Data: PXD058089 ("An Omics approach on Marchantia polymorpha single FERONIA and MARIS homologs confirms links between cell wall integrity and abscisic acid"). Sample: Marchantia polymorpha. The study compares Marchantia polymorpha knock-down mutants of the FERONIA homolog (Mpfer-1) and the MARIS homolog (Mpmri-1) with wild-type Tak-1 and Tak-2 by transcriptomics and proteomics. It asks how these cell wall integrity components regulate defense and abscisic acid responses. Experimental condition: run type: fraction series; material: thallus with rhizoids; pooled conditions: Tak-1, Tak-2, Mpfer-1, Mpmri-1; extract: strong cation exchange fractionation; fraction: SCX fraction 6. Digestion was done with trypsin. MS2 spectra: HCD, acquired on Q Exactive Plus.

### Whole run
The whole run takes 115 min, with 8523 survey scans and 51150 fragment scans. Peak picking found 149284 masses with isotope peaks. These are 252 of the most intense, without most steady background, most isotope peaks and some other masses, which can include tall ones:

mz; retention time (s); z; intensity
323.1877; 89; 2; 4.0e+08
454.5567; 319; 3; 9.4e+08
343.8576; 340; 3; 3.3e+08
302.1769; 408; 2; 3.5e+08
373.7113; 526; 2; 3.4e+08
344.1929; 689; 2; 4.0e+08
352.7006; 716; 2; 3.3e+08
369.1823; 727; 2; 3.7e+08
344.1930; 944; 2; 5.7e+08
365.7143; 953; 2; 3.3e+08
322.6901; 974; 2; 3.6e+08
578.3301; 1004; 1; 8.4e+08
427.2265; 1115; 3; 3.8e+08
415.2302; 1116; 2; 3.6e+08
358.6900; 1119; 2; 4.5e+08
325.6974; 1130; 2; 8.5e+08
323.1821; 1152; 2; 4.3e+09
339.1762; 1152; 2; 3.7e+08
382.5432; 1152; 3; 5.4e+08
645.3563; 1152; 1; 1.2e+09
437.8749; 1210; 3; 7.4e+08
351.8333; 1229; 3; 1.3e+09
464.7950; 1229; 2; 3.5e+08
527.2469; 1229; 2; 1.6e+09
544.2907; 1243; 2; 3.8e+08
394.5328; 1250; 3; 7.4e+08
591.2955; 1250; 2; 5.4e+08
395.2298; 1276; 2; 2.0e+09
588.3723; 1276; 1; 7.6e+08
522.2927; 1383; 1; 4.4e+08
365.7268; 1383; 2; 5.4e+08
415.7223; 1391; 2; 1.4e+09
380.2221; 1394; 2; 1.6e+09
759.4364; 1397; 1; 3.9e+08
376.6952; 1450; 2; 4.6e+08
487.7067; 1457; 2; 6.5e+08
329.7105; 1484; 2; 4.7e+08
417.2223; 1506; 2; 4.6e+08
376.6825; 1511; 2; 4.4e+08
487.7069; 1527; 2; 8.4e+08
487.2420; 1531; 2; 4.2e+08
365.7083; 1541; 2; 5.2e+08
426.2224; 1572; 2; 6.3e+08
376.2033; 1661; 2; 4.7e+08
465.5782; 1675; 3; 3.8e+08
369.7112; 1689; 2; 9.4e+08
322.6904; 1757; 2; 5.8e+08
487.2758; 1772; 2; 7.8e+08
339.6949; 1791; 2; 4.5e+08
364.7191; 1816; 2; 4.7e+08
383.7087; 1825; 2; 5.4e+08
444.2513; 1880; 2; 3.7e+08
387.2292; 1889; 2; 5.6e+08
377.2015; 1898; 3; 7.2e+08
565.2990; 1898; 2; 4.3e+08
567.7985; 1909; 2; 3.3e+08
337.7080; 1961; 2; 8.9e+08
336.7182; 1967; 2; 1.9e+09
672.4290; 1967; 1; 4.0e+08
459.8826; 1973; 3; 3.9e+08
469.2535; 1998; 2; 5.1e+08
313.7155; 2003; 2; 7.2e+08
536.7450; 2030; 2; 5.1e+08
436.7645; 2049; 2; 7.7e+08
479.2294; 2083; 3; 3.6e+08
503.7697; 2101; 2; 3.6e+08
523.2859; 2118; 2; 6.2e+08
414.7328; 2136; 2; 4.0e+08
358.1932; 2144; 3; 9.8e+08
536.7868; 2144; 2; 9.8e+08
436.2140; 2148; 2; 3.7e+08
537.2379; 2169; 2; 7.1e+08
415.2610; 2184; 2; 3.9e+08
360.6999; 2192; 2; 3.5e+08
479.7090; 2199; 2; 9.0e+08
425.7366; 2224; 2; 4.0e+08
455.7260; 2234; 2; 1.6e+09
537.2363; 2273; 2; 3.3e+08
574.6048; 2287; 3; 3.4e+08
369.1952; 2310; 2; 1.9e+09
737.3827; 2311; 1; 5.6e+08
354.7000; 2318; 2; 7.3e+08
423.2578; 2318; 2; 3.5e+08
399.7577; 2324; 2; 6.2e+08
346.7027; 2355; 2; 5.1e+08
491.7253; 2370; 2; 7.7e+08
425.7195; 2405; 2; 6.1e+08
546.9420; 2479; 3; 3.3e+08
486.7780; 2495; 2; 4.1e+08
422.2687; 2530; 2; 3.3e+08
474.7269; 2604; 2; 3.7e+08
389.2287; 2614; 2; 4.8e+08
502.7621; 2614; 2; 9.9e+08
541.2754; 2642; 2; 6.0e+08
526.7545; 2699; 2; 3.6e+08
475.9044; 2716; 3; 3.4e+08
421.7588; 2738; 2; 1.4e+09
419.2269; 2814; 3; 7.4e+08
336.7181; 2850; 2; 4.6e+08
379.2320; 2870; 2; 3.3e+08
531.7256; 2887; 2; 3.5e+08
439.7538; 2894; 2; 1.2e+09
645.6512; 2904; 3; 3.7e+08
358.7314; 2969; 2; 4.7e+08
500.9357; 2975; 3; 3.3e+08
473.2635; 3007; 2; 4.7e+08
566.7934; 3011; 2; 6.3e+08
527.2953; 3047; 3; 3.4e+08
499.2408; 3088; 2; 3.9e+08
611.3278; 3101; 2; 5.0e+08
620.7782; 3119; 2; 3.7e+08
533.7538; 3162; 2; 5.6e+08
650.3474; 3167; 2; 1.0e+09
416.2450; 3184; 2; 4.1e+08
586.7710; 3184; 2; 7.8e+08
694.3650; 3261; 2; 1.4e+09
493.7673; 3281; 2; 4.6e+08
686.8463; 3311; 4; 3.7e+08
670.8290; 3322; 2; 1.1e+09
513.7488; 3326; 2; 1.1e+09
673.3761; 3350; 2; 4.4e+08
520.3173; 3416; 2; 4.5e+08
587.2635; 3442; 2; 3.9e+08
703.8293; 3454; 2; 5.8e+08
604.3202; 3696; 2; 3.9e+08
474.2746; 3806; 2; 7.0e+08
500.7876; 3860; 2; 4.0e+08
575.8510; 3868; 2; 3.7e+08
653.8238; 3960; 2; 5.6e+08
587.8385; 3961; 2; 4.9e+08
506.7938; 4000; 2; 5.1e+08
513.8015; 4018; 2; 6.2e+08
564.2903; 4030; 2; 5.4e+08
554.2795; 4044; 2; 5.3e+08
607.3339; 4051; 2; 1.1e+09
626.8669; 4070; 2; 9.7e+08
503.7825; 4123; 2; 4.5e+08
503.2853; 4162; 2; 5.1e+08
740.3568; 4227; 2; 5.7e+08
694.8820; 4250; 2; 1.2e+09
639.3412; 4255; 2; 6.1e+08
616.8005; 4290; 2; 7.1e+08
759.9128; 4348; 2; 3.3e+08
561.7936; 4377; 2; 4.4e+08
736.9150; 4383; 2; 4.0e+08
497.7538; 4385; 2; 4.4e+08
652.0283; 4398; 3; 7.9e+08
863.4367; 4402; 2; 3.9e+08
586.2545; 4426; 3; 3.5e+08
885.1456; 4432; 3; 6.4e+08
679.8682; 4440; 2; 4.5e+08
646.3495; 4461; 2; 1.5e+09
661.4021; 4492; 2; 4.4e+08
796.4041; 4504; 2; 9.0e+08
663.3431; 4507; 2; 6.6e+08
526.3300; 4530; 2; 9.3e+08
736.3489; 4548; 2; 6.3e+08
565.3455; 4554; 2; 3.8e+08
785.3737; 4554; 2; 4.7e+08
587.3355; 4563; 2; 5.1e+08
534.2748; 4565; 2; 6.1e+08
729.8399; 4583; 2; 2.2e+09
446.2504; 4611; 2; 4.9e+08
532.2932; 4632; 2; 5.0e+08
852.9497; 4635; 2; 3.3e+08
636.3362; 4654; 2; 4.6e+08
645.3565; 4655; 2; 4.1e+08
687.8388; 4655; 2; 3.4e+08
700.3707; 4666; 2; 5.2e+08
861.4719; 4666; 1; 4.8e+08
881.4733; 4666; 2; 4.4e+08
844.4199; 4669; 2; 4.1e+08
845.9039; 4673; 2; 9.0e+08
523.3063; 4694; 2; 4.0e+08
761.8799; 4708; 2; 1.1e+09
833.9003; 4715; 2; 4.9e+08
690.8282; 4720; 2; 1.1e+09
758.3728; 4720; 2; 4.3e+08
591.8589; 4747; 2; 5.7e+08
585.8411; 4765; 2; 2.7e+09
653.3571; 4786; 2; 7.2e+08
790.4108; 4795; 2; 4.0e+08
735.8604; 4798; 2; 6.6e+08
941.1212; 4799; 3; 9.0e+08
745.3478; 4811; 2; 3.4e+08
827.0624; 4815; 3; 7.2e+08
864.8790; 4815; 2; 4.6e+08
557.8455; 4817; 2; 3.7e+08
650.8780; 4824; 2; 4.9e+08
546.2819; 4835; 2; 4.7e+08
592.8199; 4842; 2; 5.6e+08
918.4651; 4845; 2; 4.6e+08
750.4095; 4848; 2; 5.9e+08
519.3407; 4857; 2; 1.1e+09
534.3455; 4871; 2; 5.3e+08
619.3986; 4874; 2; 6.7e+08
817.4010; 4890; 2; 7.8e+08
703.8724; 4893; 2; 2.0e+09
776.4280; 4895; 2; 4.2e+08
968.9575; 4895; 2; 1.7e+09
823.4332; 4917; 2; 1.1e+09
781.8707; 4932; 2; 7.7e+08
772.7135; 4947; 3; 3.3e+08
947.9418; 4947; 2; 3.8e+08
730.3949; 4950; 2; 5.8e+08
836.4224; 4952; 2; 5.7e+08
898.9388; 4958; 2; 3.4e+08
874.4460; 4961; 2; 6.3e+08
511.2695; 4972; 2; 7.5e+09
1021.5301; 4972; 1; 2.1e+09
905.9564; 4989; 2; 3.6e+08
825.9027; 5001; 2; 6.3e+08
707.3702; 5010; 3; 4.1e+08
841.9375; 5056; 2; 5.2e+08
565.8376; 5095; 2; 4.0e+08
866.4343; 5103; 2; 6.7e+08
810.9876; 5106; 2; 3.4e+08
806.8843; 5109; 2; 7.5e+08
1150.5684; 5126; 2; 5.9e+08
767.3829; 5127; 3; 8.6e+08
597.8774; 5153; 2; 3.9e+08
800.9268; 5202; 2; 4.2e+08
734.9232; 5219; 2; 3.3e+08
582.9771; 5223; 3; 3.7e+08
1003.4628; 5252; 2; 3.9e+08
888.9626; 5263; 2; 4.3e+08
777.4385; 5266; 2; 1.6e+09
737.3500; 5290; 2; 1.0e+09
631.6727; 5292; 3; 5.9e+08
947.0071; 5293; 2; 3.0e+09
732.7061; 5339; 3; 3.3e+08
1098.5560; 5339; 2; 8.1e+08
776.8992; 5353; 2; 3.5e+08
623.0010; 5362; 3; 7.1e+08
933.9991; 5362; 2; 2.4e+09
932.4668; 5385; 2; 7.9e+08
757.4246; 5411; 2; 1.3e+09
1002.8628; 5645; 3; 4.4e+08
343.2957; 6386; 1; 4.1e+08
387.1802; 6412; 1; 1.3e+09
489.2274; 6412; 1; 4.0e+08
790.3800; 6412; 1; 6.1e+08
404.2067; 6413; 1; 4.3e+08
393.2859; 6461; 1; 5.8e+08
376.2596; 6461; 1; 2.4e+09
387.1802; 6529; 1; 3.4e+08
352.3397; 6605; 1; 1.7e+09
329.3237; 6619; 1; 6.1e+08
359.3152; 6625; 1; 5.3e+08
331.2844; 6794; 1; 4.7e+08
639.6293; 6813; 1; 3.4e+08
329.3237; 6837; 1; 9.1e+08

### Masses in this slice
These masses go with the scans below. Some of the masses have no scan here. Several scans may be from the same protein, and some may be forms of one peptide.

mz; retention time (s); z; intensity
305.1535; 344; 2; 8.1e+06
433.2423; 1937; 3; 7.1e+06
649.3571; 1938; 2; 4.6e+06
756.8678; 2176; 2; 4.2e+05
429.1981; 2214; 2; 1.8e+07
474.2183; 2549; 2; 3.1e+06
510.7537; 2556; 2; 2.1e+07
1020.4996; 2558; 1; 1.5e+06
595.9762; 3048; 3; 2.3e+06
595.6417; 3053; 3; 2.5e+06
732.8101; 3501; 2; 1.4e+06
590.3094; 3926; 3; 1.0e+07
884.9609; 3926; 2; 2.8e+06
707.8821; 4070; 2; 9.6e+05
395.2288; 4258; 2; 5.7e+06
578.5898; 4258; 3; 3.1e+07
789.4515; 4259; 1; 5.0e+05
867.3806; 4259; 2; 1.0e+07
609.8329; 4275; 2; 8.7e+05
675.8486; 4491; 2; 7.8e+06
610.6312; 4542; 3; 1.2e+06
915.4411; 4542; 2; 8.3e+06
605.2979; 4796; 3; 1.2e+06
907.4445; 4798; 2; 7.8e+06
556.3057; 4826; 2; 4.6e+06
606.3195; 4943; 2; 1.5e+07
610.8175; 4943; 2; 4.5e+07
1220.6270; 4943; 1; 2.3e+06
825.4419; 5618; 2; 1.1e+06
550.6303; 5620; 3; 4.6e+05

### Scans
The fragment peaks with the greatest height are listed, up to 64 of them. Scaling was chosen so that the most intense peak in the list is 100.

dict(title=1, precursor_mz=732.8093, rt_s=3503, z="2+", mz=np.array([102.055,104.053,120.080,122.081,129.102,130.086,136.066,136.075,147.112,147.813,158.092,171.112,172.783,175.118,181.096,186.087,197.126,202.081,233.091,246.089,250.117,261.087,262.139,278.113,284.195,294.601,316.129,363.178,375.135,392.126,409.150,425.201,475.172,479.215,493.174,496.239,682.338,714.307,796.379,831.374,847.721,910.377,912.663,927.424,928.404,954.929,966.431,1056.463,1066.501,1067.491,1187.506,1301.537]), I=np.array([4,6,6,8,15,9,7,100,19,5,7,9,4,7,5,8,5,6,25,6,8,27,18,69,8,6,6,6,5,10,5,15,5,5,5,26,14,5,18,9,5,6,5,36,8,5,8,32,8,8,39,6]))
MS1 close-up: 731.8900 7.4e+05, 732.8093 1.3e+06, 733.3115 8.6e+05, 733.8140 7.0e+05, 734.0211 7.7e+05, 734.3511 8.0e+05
Assignments: 102.06 [immonium E], 104.05 [immonium M], 129.10 [y1-H2O], 130.09 [y1-NH3], 136.08 [immonium Y], 147.11 [y1], 171.11 [VA internal], 202.08 [NS internal], 246.09 [NM internal], 250.12 [a2], 261.09 [b2-NH3], 262.14 [y2], 278.11 [b2], 375.14 [NME internal], 392.13 [b3-NH3], 409.15 [b3], 425.20 [y3], 479.22 [y4-NH3], 496.24 [y4], 682.34 [y6], 796.38 [y7], 927.42 [y8], 1056.46 [y9], 1187.51 [y10], 1301.54 [y11]
Rank 1: YNMEMNSVAYDK
Estimated probability: 0.99
Competing matches: none in contention

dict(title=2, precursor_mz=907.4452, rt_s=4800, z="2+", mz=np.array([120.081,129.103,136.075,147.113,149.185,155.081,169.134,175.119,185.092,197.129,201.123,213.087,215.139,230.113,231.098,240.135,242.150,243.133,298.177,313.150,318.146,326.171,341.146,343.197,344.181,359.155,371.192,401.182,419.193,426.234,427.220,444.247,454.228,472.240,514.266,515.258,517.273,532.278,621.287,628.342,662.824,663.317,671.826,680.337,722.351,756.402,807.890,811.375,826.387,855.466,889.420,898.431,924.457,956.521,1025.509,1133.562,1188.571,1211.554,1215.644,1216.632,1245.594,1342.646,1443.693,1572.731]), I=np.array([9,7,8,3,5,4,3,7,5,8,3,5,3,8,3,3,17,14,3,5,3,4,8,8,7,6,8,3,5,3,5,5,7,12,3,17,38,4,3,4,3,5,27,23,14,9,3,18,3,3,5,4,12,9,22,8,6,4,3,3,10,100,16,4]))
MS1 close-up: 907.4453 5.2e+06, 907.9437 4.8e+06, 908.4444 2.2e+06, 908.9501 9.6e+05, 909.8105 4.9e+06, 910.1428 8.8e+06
Assignments: 136.08 [immonium Y], 155.08 [PG internal], 175.12 [y1], 197.13 [TL-H2O internal], 213.09 [ET-H2O internal], 215.14 [TL internal], 231.10 [ET internal], 242.15 [b3], 243.13 [LE internal], 318.15 [PGY internal], 326.17 [LET-H2O internal], 343.20 [a4], 344.18 [LET internal], 371.19 [b4], 419.19 [TPGY internal], 444.25 [a5], 454.23 [b5-H2O], 472.24 [b5], 517.27 [y5], 532.28 [PGYTL internal], 662.82 [y12-H2O²⁺], 663.32 [PGYTLM internal], 671.83 [y12²⁺], 680.34 [y6], 722.35 [y13²⁺], 811.38 [y7], 898.43 [p-H2O²⁺], 924.46 [y8], 1025.51 [y9], 1188.57 [y10], 1245.59 [y11], 1342.65 [y12], 1443.69 [y13], 1572.73 [y14]
Rank 1: GALETPGYTLMYPTSGR
Estimated probability: 0.99
Competing matches: none in contention

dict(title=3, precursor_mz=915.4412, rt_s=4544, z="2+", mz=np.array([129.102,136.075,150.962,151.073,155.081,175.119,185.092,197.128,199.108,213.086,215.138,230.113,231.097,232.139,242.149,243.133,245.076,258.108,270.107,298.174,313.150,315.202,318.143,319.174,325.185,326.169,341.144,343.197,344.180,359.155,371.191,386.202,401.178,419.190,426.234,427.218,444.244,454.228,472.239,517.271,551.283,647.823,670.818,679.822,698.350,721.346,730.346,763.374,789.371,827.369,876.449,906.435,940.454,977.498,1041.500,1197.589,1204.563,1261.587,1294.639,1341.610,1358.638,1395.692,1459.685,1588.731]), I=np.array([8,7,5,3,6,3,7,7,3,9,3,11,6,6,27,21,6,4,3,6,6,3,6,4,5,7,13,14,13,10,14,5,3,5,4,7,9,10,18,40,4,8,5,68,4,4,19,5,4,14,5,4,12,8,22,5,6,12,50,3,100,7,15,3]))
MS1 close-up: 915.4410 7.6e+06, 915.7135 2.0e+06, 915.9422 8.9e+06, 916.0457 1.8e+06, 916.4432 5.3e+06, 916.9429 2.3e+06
Compared with scan 2, the neutral mass is about 15.99 Da heavier. Recurring here: that scan's b3, b4, b5, y1 and y5. Moved by the same mass: that scan's y7 to 827.37, y8 to 940.45, y9 to 1041.50, y10 to 1204.56, y11 to 1261.59.
Assignments: 136.08 [immonium Y], 155.08 [PG internal], 175.12 [y1], 197.13 [TL-H2O internal], 199.11 [TP internal], 213.09 [ET-H2O internal], 215.14 [TL internal], 231.10 [ET internal], 232.14 [y2], 242.15 [b3], 243.13 [LE internal], 318.14 [PGY internal], 319.17 [y3], 326.17 [LET-H2O internal], 343.20 [a4], 344.18 [LET internal], 371.19 [b4], 419.19 [TPGY internal], 444.24 [a5], 454.23 [b5-H2O], 472.24 [b5], 517.27 [y5], 551.28 [b6-H2O], 647.82 [y12-CH4SO²⁺], 670.82 [y12-H2O²⁺], 679.82 [y12²⁺], 698.35 [y13-CH4SO²⁺], 721.35 [y13-H2O²⁺], 730.35 [y13²⁺], 763.37 [y7-CH4SO], 789.37 [b8], 827.37 [y7], 876.45 [y8-CH4SO], 906.44 [p-H2O²⁺], 940.45 [y8], 977.50 [y9-CH4SO], 1041.50 [y9], 1197.59 [y11-CH4SO], 1204.56 [y10], 1261.59 [y11], 1294.64 [y12-CH4SO], 1341.61 [y12-NH3], 1358.64 [y12], 1395.69 [y13-CH4SO], 1459.69 [y13], 1588.73 [y14]
Rank 1: GALETPGYTLM(ox)YPTSGR
Estimated probability: 0.99
Competing matches: none in contention

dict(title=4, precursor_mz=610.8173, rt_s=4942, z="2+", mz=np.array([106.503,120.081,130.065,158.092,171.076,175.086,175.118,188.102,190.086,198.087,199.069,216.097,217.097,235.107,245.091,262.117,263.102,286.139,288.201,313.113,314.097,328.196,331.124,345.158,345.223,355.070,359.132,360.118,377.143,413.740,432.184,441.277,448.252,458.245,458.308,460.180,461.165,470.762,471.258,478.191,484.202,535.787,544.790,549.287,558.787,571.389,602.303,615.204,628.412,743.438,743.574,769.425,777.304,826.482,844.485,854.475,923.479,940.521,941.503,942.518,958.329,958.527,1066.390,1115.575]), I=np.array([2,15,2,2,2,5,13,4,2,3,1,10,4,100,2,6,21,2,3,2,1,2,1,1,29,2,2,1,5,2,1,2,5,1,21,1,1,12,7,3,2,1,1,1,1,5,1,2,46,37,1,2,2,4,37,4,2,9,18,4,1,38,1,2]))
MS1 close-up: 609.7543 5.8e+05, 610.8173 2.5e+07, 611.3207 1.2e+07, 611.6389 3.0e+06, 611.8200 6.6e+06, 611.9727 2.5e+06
Assignments: 120.08 [immonium F], 158.09 [y1-NH3], 175.12 [y1], 188.10 [NT-CO internal], 198.09 [NT-H2O internal], 216.10 [NT internal], 235.11 [a2], 245.09 [b2-H2O], 262.12 [FN internal], 263.10 [b2], 286.14 [DGL internal], 288.20 [y2], 313.11 [NTD-H2O internal], 328.20 [y3-NH3], 331.12 [NTD internal], 345.22 [y3], 359.13 [b3-H2O], 360.12 [b3-NH3], 377.14 [b3], 413.74 [y8-H2O²⁺], 441.28 [y4-NH3], 458.31 [y4], 460.18 [b4-H2O], 461.17 [b4-NH3], 470.76 [y9-H2O²⁺], 471.26 [y9-NH3²⁺], 478.19 [b4], 544.79 [y10-NH3²⁺], 571.39 [y5], 602.30 [p-NH3²⁺], 628.41 [y6], 743.44 [y7], 826.48 [y8-H2O], 844.49 [y8], 940.52 [y9-H2O], 941.50 [y9-NH3], 958.53 [y9]
Rank 1: DFNTDGLIGLR
Estimated probability: 0.99
Competing matches: none in contention

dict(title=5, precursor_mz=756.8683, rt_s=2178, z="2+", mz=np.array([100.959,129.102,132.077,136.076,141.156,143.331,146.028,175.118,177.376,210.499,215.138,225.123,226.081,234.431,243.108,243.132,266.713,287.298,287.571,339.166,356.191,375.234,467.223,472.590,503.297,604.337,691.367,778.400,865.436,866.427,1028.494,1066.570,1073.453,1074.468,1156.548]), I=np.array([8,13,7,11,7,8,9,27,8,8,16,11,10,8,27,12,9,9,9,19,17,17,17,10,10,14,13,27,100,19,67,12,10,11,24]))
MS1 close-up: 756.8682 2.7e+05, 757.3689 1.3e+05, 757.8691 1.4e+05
Assignments: 136.08 [immonium Y], 175.12 [y1], 215.14 [a2], 225.12 [b2-H2O], 243.11 [NQ internal], 243.13 [b2], 339.17 [b3-H2O], 356.19 [LNQ internal], 375.23 [y3], 467.22 [b4-H2O], 503.30 [y4], 604.34 [y5], 691.37 [y6], 778.40 [y7], 865.44 [y8], 1028.49 [y9], 1156.55 [y10]
Rank 1: ELNQYSSSTQTVR
Estimated probability: 0.99
Competing matches: none in contention

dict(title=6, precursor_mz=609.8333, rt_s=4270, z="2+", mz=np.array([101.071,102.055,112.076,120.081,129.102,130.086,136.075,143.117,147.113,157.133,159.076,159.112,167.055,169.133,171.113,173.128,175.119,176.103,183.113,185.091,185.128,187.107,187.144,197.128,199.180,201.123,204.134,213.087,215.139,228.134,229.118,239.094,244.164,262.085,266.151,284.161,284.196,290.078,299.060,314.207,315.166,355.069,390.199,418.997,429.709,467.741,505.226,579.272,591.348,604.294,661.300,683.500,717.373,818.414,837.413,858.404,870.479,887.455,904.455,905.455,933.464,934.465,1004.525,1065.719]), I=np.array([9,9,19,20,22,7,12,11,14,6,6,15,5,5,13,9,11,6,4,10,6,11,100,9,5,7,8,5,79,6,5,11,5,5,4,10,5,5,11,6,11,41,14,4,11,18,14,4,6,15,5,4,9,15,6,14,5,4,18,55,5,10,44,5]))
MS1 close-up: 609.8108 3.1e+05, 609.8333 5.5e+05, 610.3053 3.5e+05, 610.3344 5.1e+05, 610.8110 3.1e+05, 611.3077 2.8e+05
Assignments: 102.06 [immonium E], 129.10 [y1-H2O], 130.09 [y1-NH3], 147.11 [y1], 187.11 [y2-NH3], 187.14 [a2], 197.13 [b2-H2O], 204.13 [y2], 215.14 [b2], 314.21 [b3], 315.17 [y3-H2O], 390.20 [y4], 505.23 [y5], 604.29 [y6], 717.37 [y7], 887.46 [y9-H2O], 905.46 [y9], 1004.53 [y10]
Rank 1: TLVSTLVDGEGK
Estimated probability: 0.99
Competing matches: none in contention

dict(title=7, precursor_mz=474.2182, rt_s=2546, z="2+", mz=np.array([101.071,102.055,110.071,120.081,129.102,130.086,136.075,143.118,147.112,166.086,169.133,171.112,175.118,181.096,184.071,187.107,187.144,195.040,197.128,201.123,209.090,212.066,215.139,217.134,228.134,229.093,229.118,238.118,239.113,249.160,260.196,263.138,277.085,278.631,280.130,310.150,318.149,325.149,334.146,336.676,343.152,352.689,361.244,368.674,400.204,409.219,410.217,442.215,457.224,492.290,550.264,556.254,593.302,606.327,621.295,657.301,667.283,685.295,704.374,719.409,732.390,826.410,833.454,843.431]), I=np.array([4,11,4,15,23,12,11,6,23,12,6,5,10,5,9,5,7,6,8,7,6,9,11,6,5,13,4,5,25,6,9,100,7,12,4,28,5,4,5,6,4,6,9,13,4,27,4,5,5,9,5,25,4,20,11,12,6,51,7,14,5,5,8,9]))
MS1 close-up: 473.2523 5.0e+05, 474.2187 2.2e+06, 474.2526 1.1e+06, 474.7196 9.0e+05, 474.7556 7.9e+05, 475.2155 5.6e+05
Assignments: 102.06 [immonium E], 110.07 [immonium H], 120.08 [immonium F], 143.12 [AV-CO internal], 166.09 [y1], 171.11 [AV internal], 239.11 [b2], 263.14 [y2], 277.09 [M(ox)E internal], 278.63 [b5²⁺], 310.15 [b3], 318.15 [AVM(ox) internal], 334.15 [b6-H2O²⁺], 343.15 [b6²⁺], 409.22 [b4], 442.22 [p-CH4SO²⁺], 556.25 [b5], 621.30 [b6-CH4SO], 657.30 [a6], 667.28 [b6-H2O], 685.30 [b6]
Rank 1: THAVM(ox)EPF
Estimated probability: 0.99
Competing matches: none in contention

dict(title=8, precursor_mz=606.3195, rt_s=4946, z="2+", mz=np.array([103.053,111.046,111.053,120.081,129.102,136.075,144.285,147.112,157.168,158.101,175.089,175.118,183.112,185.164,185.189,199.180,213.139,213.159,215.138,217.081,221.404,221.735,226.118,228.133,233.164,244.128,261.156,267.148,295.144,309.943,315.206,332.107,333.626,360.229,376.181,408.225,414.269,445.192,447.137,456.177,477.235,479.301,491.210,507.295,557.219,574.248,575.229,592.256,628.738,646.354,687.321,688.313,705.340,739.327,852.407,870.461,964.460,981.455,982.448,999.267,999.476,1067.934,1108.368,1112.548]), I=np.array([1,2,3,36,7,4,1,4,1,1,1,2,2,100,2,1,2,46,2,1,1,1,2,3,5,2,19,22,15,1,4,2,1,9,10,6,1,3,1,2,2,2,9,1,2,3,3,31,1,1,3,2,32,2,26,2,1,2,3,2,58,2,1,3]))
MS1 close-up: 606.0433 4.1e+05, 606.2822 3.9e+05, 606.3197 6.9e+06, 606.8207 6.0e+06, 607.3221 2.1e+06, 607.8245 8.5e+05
Assignments: 120.08 [immonium F], 129.10 [y1-H2O], 147.11 [y1], 185.16 [a2], 213.16 [b2], 215.14 [LT internal], 217.08 [TD internal], 244.13 [y2-NH3], 261.16 [y2], 267.15 [FF-CO internal], 295.14 [FF internal], 332.11 [TDD internal], 360.23 [b3], 376.18 [y3], 408.23 [IFF internal], 445.19 [LTDD internal], 477.24 [FLTD internal], 479.30 [a4], 491.21 [y4], 507.30 [b4], 574.25 [y5-H2O], 575.23 [y5-NH3], 592.26 [y5], 688.31 [y6-NH3], 705.34 [y6], 852.41 [y7], 982.45 [y8-NH3], 999.48 [y8]
Rank 1: VIFFLTDDNK
Estimated probability: 0.99
Competing matches: none in contention

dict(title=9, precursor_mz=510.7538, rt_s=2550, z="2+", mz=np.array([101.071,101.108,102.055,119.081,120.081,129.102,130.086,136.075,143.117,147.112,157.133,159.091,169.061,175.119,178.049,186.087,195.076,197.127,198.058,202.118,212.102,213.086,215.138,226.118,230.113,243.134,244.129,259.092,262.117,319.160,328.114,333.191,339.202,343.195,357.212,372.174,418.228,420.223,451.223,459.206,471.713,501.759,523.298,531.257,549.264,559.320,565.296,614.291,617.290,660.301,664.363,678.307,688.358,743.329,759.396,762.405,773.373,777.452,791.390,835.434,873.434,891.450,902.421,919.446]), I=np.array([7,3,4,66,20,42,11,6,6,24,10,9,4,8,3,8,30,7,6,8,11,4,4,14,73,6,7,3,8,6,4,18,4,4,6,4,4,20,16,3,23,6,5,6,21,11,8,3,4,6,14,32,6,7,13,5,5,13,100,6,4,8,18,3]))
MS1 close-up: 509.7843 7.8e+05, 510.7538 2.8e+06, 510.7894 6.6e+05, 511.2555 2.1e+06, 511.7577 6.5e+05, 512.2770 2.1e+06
Assignments: 101.07 [immonium Q], 101.11 [immonium K], 102.06 [immonium E], 129.10 [y1-H2O], 130.09 [y1-NH3], 147.11 [y1], 159.09 [immonium W], 202.12 [a2], 212.10 [b2-H2O], 213.09 [b2-NH3], 215.14 [LE-CO internal], 230.11 [b2], 243.13 [LE internal], 259.09 [EE internal], 333.19 [y2], 343.20 [b3], 372.17 [LEE internal], 420.22 [y3], 451.22 [y7-H2O²⁺], 459.21 [LEES internal], 531.26 [y4-H2O], 549.26 [y4], 660.30 [y5-H2O], 678.31 [y5], 773.37 [y6-H2O], 791.39 [y6], 902.42 [y7-NH3], 919.45 [y7]
Rank 1: TQLEESWK
Estimated probability: 0.99
Competing matches: none in contention

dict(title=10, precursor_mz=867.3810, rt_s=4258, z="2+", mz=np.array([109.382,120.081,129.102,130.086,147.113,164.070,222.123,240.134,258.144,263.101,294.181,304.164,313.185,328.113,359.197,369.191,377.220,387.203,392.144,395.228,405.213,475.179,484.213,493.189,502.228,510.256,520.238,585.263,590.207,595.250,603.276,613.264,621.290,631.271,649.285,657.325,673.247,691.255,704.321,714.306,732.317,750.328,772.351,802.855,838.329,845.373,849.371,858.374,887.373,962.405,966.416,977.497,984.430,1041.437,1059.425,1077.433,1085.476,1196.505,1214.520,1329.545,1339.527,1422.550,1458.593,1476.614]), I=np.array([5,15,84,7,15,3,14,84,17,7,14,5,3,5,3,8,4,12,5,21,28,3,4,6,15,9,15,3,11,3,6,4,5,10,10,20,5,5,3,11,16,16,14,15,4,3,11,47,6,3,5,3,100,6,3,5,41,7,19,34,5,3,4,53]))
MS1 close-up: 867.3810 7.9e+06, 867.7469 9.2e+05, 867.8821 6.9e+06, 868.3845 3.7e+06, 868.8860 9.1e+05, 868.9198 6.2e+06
Assignments: 120.08 [immonium F], 129.10 [y1-H2O], 130.09 [y1-NH3], 147.11 [y1], 240.13 [b2-H2O], 258.14 [b2], 263.10 [FD internal], 294.18 [y2], 328.11 [PDD internal], 377.22 [a3], 387.20 [b3-H2O], 392.14 [FDE internal], 395.23 [y3], 405.21 [b3], 475.18 [PDDF internal], 493.19 [FDET internal], 502.23 [b4-H2O], 510.26 [y4], 520.24 [b4], 590.21 [PDDFD internal], 621.29 [a5], 631.27 [b5-H2O], 649.29 [b5], 657.33 [y5], 691.26 [PDDFDT internal], 732.32 [b6-H2O], 750.33 [b6], 772.35 [y6], 802.86 [y13²⁺], 858.37 [p-H2O²⁺], 887.37 [y7], 962.41 [b8], 966.42 [y8-H2O], 984.43 [y8], 1059.43 [b9-H2O], 1077.43 [b9], 1085.48 [y9], 1196.51 [y10-H2O], 1214.52 [y10], 1329.55 [y11], 1339.53 [b11], 1458.59 [y12-H2O], 1476.61 [y12]
Rank 1: EKFDETPDDFDTFK
Estimated probability: 0.99
Competing matches: none in contention

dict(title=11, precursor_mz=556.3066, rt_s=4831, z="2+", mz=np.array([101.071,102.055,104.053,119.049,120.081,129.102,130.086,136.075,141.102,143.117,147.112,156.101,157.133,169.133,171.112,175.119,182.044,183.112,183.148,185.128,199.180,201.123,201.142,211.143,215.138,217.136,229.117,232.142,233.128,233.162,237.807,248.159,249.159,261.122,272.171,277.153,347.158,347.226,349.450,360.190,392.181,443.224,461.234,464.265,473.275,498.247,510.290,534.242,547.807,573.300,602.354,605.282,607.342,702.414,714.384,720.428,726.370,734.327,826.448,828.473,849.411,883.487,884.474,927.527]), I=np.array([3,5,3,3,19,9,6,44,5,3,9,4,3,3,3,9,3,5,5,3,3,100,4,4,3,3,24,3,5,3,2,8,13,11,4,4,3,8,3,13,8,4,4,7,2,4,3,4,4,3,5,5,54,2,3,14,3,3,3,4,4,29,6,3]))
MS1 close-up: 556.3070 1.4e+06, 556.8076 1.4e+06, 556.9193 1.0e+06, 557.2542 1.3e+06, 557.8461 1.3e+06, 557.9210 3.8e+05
Assignments: 129.10 [y1-H2O], 130.09 [y1-NH3], 136.08 [immonium Y], 147.11 [y1], 183.15 [LP-CO internal], 201.12 [a2], 211.14 [LP internal], 229.12 [b2], 233.13 [PY-CO internal], 248.16 [y2], 249.16 [IY-CO internal], 261.12 [PY internal], 277.15 [IY internal], 347.23 [y3], 360.19 [PYV internal], 392.18 [b3], 461.23 [PYVT internal], 473.28 [LPYV internal], 510.29 [y4], 607.34 [y5], 702.41 [y6-H2O], 720.43 [y6], 883.49 [y7]
Rank 1: DIYLPYVTK
Estimated probability: 0.99
Competing matches: none in contention

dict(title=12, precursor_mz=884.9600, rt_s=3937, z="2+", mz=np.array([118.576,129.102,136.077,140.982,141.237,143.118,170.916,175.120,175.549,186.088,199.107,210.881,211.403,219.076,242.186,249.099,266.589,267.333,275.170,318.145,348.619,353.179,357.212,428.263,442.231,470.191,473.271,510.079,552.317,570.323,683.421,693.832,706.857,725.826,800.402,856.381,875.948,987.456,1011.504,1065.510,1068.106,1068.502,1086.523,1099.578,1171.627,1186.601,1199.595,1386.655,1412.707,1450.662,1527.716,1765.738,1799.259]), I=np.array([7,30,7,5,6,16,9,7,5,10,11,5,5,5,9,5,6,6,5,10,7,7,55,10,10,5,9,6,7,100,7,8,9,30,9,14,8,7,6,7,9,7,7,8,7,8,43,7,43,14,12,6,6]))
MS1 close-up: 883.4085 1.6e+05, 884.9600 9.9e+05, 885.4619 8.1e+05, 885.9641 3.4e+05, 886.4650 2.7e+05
Assignments: 129.10 [y1-H2O], 199.11 [PT internal], 242.19 [b2], 275.17 [y3], 353.18 [PPTG internal], 357.21 [b3], 473.27 [y5], 552.32 [y6-H2O], 570.32 [y6], 706.86 [y14²⁺], 875.95 [p-H2O²⁺], 987.46 [b9], 1068.50 [b10-H2O], 1086.52 [b10], 1099.58 [y11], 1186.60 [y12], 1199.60 [b11], 1412.71 [y14], 1527.72 [y15]
Rank 1: KIDPESGMEVLPPTGAK
Estimated probability: 0.99
Competing matches: none in contention

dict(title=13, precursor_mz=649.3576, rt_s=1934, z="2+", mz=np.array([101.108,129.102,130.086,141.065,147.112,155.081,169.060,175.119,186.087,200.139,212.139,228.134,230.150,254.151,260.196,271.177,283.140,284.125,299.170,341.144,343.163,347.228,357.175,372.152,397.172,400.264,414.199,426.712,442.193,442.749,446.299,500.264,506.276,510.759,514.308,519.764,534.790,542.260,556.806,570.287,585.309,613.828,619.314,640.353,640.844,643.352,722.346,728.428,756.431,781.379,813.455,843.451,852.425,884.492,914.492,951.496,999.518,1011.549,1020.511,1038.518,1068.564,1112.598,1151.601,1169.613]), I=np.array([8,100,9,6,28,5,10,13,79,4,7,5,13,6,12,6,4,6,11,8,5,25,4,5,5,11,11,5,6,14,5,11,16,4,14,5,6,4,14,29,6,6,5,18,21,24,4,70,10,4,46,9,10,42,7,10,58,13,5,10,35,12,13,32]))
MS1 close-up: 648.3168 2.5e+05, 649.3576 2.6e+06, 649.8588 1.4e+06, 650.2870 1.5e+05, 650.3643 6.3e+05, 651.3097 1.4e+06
Assignments: 101.11 [a1], 129.10 [y1-H2O], 130.09 [y1-NH3], 147.11 [y1], 155.08 [GP internal], 186.09 [NA internal], 212.14 [b2-H2O], 230.15 [b2], 260.20 [y2], 283.14 [PNA internal], 284.13 [PAD internal], 341.14 [GPAD internal], 347.23 [y3], 426.71 [b9²⁺], 446.30 [y4], 506.28 [y10²⁺], 510.76 [b11-H2O²⁺], 519.76 [b11²⁺], 534.79 [y11²⁺], 570.29 [b6], 585.31 [y12²⁺], 640.35 [p-H2O²⁺], 640.84 [p-NH3²⁺], 728.43 [y7], 781.38 [b8], 843.45 [y8], 852.43 [b9], 914.49 [y9], 951.50 [b10], 1011.55 [y10], 1020.51 [b11-H2O], 1038.52 [b11], 1068.56 [y11], 1151.60 [b12], 1169.61 [y12]
Rank 1: KTGPADPNAVSLK
Estimated probability: 0.99
Competing matches: none in contention

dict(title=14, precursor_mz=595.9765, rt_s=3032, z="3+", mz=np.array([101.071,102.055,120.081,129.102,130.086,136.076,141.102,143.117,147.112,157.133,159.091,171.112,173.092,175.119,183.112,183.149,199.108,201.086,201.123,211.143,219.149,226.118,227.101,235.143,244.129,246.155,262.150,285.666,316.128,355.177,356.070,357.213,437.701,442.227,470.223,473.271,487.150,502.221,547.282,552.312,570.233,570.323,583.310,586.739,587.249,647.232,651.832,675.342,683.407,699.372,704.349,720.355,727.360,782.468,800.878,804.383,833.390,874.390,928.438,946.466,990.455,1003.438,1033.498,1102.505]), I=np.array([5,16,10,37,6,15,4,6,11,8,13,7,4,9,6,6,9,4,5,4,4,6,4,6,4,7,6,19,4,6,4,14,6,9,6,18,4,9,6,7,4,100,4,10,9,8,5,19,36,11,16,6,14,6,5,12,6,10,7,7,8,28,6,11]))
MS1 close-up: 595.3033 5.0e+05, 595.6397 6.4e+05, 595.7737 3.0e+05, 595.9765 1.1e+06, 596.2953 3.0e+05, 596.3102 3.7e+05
Assignments: 102.06 [immonium E], 129.10 [y1-H2O], 130.09 [y1-NH3], 147.11 [y1], 171.11 [PT-CO internal], 183.15 [LP-CO internal], 199.11 [PT internal], 201.12 [y2-NH3], 211.14 [LP internal], 227.10 [PE internal], 285.67 [y6²⁺], 355.18 [b7-H2O²⁺], 357.21 [b3], 437.70 [b8²⁺], 473.27 [y5], 502.22 [b9²⁺], 552.31 [y6-H2O], 570.32 [y6], 583.31 [b5], 647.23 [PESGM(ox)E internal], 683.41 [y7], 727.36 [b7], 782.47 [y8], 874.39 [b8], 1003.44 [b9], 1102.51 [b10]
Rank 1: KIDPESGM(ox)EVLPPTGAK at M+1
Estimated probability: 0.98
Competing matches: none in contention

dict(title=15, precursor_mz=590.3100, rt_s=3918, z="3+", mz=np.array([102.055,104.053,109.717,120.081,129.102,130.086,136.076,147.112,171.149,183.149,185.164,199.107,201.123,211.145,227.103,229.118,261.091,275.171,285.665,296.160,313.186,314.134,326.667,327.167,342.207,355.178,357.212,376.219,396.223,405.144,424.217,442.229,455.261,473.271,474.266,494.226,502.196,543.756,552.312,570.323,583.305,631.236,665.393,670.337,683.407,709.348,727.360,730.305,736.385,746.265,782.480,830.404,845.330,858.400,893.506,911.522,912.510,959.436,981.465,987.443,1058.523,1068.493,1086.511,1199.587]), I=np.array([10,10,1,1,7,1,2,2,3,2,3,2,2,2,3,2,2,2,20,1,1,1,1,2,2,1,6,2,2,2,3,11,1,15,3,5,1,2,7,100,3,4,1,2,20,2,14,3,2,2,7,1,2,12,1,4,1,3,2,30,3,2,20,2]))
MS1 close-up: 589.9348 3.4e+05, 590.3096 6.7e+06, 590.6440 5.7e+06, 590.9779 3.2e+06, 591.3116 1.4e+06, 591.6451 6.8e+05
Same neutral mass as scan 12, in a different charge state and at about the same time. Shared peaks include scan 12's b3, b9, b10, b11, y3, y5 and y6.
Assignments: 102.06 [immonium E], 104.05 [immonium M], 129.10 [y1-H2O], 130.09 [y1-NH3], 147.11 [y1], 183.15 [LP-CO internal], 199.11 [PT internal], 201.12 [y2-NH3], 211.15 [LP internal], 227.10 [PE internal], 229.12 [ID internal], 261.09 [ME internal], 275.17 [y3], 285.67 [y6²⁺], 296.16 [PPT internal], 314.13 [PES internal], 326.67 [b6-H2O²⁺], 327.17 [PTGA internal], 342.21 [y7²⁺], 355.18 [b7-H2O²⁺], 357.21 [b3], 376.22 [y4], 405.14 [ESGM internal], 424.22 [PPTGA internal], 455.26 [y5-H2O], 473.27 [y5], 494.23 [b9²⁺], 502.20 [PESGM internal], 543.76 [b10²⁺], 552.31 [y6-H2O], 570.32 [y6], 583.31 [b5], 631.24 [PESGME internal], 665.39 [y7-H2O], 670.34 [b6], 683.41 [y7], 709.35 [b7-H2O], 727.36 [b7], 782.48 [y8], 830.40 [a8], 858.40 [b8], 893.51 [y9-H2O], 911.52 [y9], 987.44 [b9], 1058.52 [a10], 1068.49 [b10-H2O], 1086.51 [b10], 1199.59 [b11]
Rank 1: KIDPESGMEVLPPTGAK
Estimated probability: 0.99
Competing matches: none in contention

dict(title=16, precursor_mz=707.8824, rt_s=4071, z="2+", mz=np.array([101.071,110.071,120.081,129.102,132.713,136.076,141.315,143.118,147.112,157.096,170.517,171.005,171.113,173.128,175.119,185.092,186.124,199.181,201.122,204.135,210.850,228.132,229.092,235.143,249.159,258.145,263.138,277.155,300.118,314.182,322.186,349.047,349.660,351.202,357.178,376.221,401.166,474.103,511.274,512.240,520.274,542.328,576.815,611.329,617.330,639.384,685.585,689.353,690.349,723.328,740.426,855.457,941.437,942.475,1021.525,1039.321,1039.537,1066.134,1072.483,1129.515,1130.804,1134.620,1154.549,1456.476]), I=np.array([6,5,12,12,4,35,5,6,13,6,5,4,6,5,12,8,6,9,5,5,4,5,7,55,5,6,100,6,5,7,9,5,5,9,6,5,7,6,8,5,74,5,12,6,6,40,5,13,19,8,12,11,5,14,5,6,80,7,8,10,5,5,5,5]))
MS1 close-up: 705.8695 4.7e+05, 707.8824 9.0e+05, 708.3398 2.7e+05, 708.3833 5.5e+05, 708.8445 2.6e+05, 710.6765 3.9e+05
Assignments: 101.07 [immonium Q], 129.10 [y1-H2O], 136.08 [immonium Y], 143.12 [GL-CO internal], 147.11 [y1], 157.10 [PS-CO internal], 171.11 [GL internal], 185.09 [PS internal], 235.14 [a2], 249.16 [YL-CO internal], 258.15 [y2-NH3], 263.14 [b2], 277.16 [YL internal], 300.12 [PSD internal], 376.22 [b3], 401.17 [PSDT internal], 511.27 [y10-H2O²⁺], 520.27 [y10²⁺], 542.33 [y5], 576.82 [y11²⁺], 639.38 [y6], 740.43 [y7], 855.46 [y8], 942.48 [y9], 1021.53 [y10-H2O], 1039.54 [y10], 1134.62 [y11-H2O]
Rank 1: VYLPSDTPPGLQK
Estimated probability: 0.99
Competing matches: none in contention

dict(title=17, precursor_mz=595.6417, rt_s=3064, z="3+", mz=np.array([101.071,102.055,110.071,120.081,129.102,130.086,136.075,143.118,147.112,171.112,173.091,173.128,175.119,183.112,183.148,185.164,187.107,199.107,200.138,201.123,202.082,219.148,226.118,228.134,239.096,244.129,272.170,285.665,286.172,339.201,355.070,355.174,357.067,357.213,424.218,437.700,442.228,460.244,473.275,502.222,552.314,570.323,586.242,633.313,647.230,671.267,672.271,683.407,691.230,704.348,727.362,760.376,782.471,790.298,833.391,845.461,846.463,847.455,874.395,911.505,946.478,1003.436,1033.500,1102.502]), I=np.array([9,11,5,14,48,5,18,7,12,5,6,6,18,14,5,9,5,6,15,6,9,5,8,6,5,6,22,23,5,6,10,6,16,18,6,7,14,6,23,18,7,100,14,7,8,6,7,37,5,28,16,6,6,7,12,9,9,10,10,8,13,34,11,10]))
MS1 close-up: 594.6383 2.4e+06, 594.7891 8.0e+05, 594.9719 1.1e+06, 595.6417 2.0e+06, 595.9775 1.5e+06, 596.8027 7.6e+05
Relative to scan 15, the neutral mass is about 16.00 Da heavier. Shared peaks include scan 15's b3, b7, y1, y5, y6, y6²⁺, y7 and y8. Shifted by that mass, divided by the ion's charge: that scan's b8 to 874.40, b9 to 1003.44, b9²⁺ to 502.22, b10 to 1102.50.
Assignments: 102.06 [immonium E], 129.10 [y1-H2O], 130.09 [y1-NH3], 147.11 [y1], 171.11 [PT-CO internal], 199.11 [PT internal], 200.14 [y2-H2O], 201.12 [y2-NH3], 228.13 [y5-H2O²⁺], 285.67 [y6²⁺], 339.20 [b3-H2O], 355.17 [b7-H2O²⁺], 357.21 [b3], 424.22 [PPTGA internal], 437.70 [b8²⁺], 473.28 [y5], 502.22 [b9²⁺], 552.31 [y6-H2O], 570.32 [y6], 647.23 [PESGM(ox)E internal], 683.41 [y7], 727.36 [b7], 782.47 [y8], 874.40 [b8], 1003.44 [b9], 1102.50 [b10]
Rank 1: KIDPESGM(ox)EVLPPTGAK
Estimated probability: 0.99
Competing matches: none in contention

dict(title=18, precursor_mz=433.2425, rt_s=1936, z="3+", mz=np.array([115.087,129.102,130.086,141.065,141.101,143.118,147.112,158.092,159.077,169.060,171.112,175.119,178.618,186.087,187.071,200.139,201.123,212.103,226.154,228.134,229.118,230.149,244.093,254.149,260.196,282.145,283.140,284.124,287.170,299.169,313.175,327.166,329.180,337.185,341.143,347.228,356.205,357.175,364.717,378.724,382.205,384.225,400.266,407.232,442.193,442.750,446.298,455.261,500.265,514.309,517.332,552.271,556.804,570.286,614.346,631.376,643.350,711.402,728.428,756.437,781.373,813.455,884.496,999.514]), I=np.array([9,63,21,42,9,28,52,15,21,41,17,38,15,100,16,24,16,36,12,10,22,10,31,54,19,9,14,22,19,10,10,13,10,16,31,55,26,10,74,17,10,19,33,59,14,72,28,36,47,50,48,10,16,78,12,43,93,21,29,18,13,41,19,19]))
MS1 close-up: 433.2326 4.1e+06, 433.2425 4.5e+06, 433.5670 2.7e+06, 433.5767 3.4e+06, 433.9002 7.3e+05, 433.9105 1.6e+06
Same neutral mass as scan 13, at another charge and at about the same time. Shared peaks include scan 13's b2, b6, y1, y2, y3, y4 and y7.
Assignments: 129.10 [y1-H2O], 130.09 [y1-NH3], 147.11 [y1], 228.13 [b5²⁺], 230.15 [b2], 260.20 [y2], 283.14 [PNA internal], 284.12 [PAD internal], 287.17 [b3], 327.17 [TGPA internal], 341.14 [GPAD internal], 347.23 [y3], 356.21 [y7-NH3²⁺], 364.72 [y7²⁺], 382.21 [PNAV internal], 384.23 [b4], 446.30 [y4], 455.26 [b5], 517.33 [y5], 552.27 [b6-H2O], 570.29 [b6], 614.35 [y6-NH3], 631.38 [y6], 711.40 [y7-NH3], 728.43 [y7]
Rank 1: KTGPADPNAVSLK
Estimated probability: 0.99
Competing matches: none in contention
Probably mixed in: ANIDAGIENPKR (3+, m/z 433.23): 175.12 [y1], 186.09 [b2], 299.17 [b3], 400.27 [y3], 514.31 [y4], 643.35 [y5], 756.44 [y6], 813.46 [y7], 884.50 [y8], 999.51 [y9]

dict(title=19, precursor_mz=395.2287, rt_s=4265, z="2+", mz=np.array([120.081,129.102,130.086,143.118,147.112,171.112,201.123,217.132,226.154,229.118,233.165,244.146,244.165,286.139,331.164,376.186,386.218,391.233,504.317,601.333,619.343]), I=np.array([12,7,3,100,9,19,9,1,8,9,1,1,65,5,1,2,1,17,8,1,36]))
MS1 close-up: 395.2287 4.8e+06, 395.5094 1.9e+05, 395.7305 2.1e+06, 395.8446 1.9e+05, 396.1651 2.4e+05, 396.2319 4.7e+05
Assignments: 120.08 [immonium F], 129.10 [y1-H2O], 130.09 [y1-NH3], 143.12 [a2], 147.11 [y1], 171.11 [b2], 201.12 [LD-CO internal], 226.15 [y2-H2O], 229.12 [LD internal], 244.15 [y4-NH3²⁺], 244.17 [y2], 286.14 [b3], 376.19 [DIF internal], 386.22 [p-H2O²⁺], 391.23 [y3], 504.32 [y4], 601.33 [y5-H2O], 619.34 [y5]
Rank 1: GLDIFPK
Estimated probability: 0.99
Competing matches: none in contention

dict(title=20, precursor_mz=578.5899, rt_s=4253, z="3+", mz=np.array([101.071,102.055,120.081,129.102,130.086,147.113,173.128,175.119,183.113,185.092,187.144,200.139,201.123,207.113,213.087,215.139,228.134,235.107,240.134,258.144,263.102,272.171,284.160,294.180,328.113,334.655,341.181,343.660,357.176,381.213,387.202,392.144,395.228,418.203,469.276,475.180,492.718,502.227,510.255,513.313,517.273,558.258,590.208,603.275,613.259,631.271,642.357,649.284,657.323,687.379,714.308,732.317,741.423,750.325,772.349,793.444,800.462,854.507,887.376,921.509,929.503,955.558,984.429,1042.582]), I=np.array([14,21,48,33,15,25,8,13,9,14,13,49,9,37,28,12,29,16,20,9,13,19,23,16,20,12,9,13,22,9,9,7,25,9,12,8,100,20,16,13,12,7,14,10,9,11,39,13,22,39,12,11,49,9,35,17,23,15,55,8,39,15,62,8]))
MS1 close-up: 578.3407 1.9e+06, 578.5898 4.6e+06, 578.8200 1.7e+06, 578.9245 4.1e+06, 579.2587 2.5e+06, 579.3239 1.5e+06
Same neutral mass as scan 10, in a different charge state and at about the same time. Recurring here: that scan's y1, y2, y3, y4, y5, y6, y7 and y8.
Assignments: 102.06 [a1], 120.08 [immonium F], 129.10 [y1-H2O], 130.09 [y1-NH3], 147.11 [y1], 185.09 [PD-CO internal], 213.09 [PD internal], 235.11 [FD-CO internal], 240.13 [b2-H2O], 258.14 [b2], 263.10 [FD internal], 294.18 [y2], 328.11 [PDD internal], 387.20 [b3-H2O], 392.14 [FDE internal], 395.23 [y3], 475.18 [PDDF internal], 492.72 [y8²⁺], 502.23 [b4-H2O], 510.26 [y4], 590.21 [PDDFD internal], 631.27 [b5-H2O], 649.28 [b5], 657.32 [y5], 732.32 [b6-H2O], 750.33 [b6], 772.35 [y6], 887.38 [y7], 984.43 [y8]
Rank 1: EKFDETPDDFDTFK
Estimated probability: 0.99
Competing matches: none in contention
Probably mixed in: NIEIGIVGADR (2+, m/z 578.82): 175.12 [y1], 228.13 [b2], 357.18 [b3], 418.20 [y4], 517.27 [y5], 687.38 [y7], 800.46 [y8], 929.50 [y9], 1042.58 [y10]

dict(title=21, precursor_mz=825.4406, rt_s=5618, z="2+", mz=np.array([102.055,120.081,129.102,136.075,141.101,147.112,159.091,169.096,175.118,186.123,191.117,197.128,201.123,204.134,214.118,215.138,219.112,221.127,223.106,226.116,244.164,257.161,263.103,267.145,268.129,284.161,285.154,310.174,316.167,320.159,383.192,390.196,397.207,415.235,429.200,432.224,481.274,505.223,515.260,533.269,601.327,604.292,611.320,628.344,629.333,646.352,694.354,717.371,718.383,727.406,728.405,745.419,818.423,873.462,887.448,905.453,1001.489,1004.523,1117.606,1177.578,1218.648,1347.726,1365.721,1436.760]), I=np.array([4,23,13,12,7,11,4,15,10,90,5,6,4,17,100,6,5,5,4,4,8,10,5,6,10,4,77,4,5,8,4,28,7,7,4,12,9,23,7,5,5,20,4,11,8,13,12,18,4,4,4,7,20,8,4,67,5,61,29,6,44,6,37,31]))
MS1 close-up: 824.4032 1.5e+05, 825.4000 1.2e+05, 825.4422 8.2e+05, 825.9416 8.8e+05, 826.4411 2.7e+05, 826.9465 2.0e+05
Relative to scan 6, the neutral mass is about 431.21 Da heavier. Shared peaks include that scan's y1, y2, y4, y5, y6, y7, y9 and y10. Moved by the same mass: scan 6's b2 to 646.35 (b6 here), b3 to 745.42 (b7 here).
Assignments: 102.06 [immonium E], 120.08 [immonium F], 129.10 [y1-H2O], 147.11 [y1], 186.12 [a2], 191.12 [AF-CO internal], 197.13 [TL-H2O internal], 204.13 [y2], 214.12 [b2], 215.14 [TL internal], 219.11 [AF internal], 257.16 [a3], 267.15 [b3-H2O], 268.13 [b3-NH3], 285.15 [b3], 320.16 [AFT internal], 390.20 [y4], 432.22 [b4], 505.22 [y5], 515.26 [b5-H2O], 533.27 [b5], 604.29 [y6], 628.34 [b6-H2O], 629.33 [b6-NH3], 646.35 [b6], 717.37 [y7], 727.41 [b7-H2O], 745.42 [b7], 818.42 [y8], 887.45 [y9-H2O], 905.45 [y9], 1004.52 [y10], 1117.61 [y11], 1218.65 [y12], 1365.72 [y13], 1436.76 [y14]
Rank 1: NVAFTLVSTLVDGEGK
Estimated probability: 0.99
Competing matches: none in contention

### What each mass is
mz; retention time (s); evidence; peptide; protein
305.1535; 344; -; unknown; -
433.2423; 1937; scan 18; KTGPADPNAVSLK; Lipoxygenase (A0A176VNA9)
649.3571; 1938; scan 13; KTGPADPNAVSLK; Lipoxygenase (A0A176VNA9)
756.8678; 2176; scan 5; ELNQYSSSTQTVR; Lipoxygenase (A0A176VNA9)
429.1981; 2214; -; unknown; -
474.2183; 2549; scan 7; THAVM(ox)EPF; Lipoxygenase (A0A176VNA9)
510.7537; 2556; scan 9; TQLEESWK; Lipoxygenase (A0A176VNA9)
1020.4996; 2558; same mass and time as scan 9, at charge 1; TQLEESWK; Lipoxygenase (A0A176VNA9)
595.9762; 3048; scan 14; KIDPESGM(ox)EVLPPTGAK at M+1; Lipoxygenase (A0A176VNA9)
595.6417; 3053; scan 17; KIDPESGM(ox)EVLPPTGAK; Lipoxygenase (A0A176VNA9)
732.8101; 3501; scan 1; YNMEMNSVAYDK; Lipoxygenase (A0A176VNA9)
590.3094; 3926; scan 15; KIDPESGMEVLPPTGAK; Lipoxygenase (A0A176VNA9)
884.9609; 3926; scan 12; KIDPESGMEVLPPTGAK; Lipoxygenase (A0A176VNA9)
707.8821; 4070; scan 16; VYLPSDTPPGLQK; Lipoxygenase (A0A176VNA9)
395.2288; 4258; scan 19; GLDIFPK; Lipoxygenase (A0A176VNA9)
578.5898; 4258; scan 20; EKFDETPDDFDTFK; Lipoxygenase (A0A176VNA9)
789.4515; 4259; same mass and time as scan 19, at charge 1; GLDIFPK; Lipoxygenase (A0A176VNA9)
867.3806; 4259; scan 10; EKFDETPDDFDTFK; Lipoxygenase (A0A176VNA9)
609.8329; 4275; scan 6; TLVSTLVDGEGK; Lipoxygenase (A0A176VNA9)
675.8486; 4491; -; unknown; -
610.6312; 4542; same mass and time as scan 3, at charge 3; GALETPGYTLM(ox)YPTSGR; Lipoxygenase (A0A176VNA9)
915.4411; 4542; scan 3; GALETPGYTLM(ox)YPTSGR; Lipoxygenase (A0A176VNA9)
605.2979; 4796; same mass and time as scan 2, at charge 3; GALETPGYTLMYPTSGR; Lipoxygenase (A0A176VNA9)
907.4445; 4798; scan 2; GALETPGYTLMYPTSGR; Lipoxygenase (A0A176VNA9)
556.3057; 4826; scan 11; DIYLPYVTK; Lipoxygenase (A0A176VNA9)
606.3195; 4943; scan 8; VIFFLTDDNK; Lipoxygenase (A0A176VNA9)
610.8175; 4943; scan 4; DFNTDGLIGLR; Lipoxygenase (A0A176VNA9)
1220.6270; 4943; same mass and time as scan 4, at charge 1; DFNTDGLIGLR; Lipoxygenase (A0A176VNA9)
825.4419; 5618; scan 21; NVAFTLVSTLVDGEGK; Lipoxygenase (A0A176VNA9)
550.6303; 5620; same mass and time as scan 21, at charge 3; NVAFTLVSTLVDGEGK; Lipoxygenase (A0A176VNA9)

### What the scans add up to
- Scans 1, 2, 3, 4, 5, 6, 7, 8, 9, 10, 11, 12, 13, 14, 15, 16, 17, 18, 19, 20 and 21: 15 peptides of Lipoxygenase (AXG93_2381s1250, A0A176VNA9). These scans cover residues 78-103, 129-144, 151-158, 244-256, 315-331, 347-357, 366-379, 388-394, 521-529, 547-556, 617-624, 678-689 and 926-942 of its 955 residues.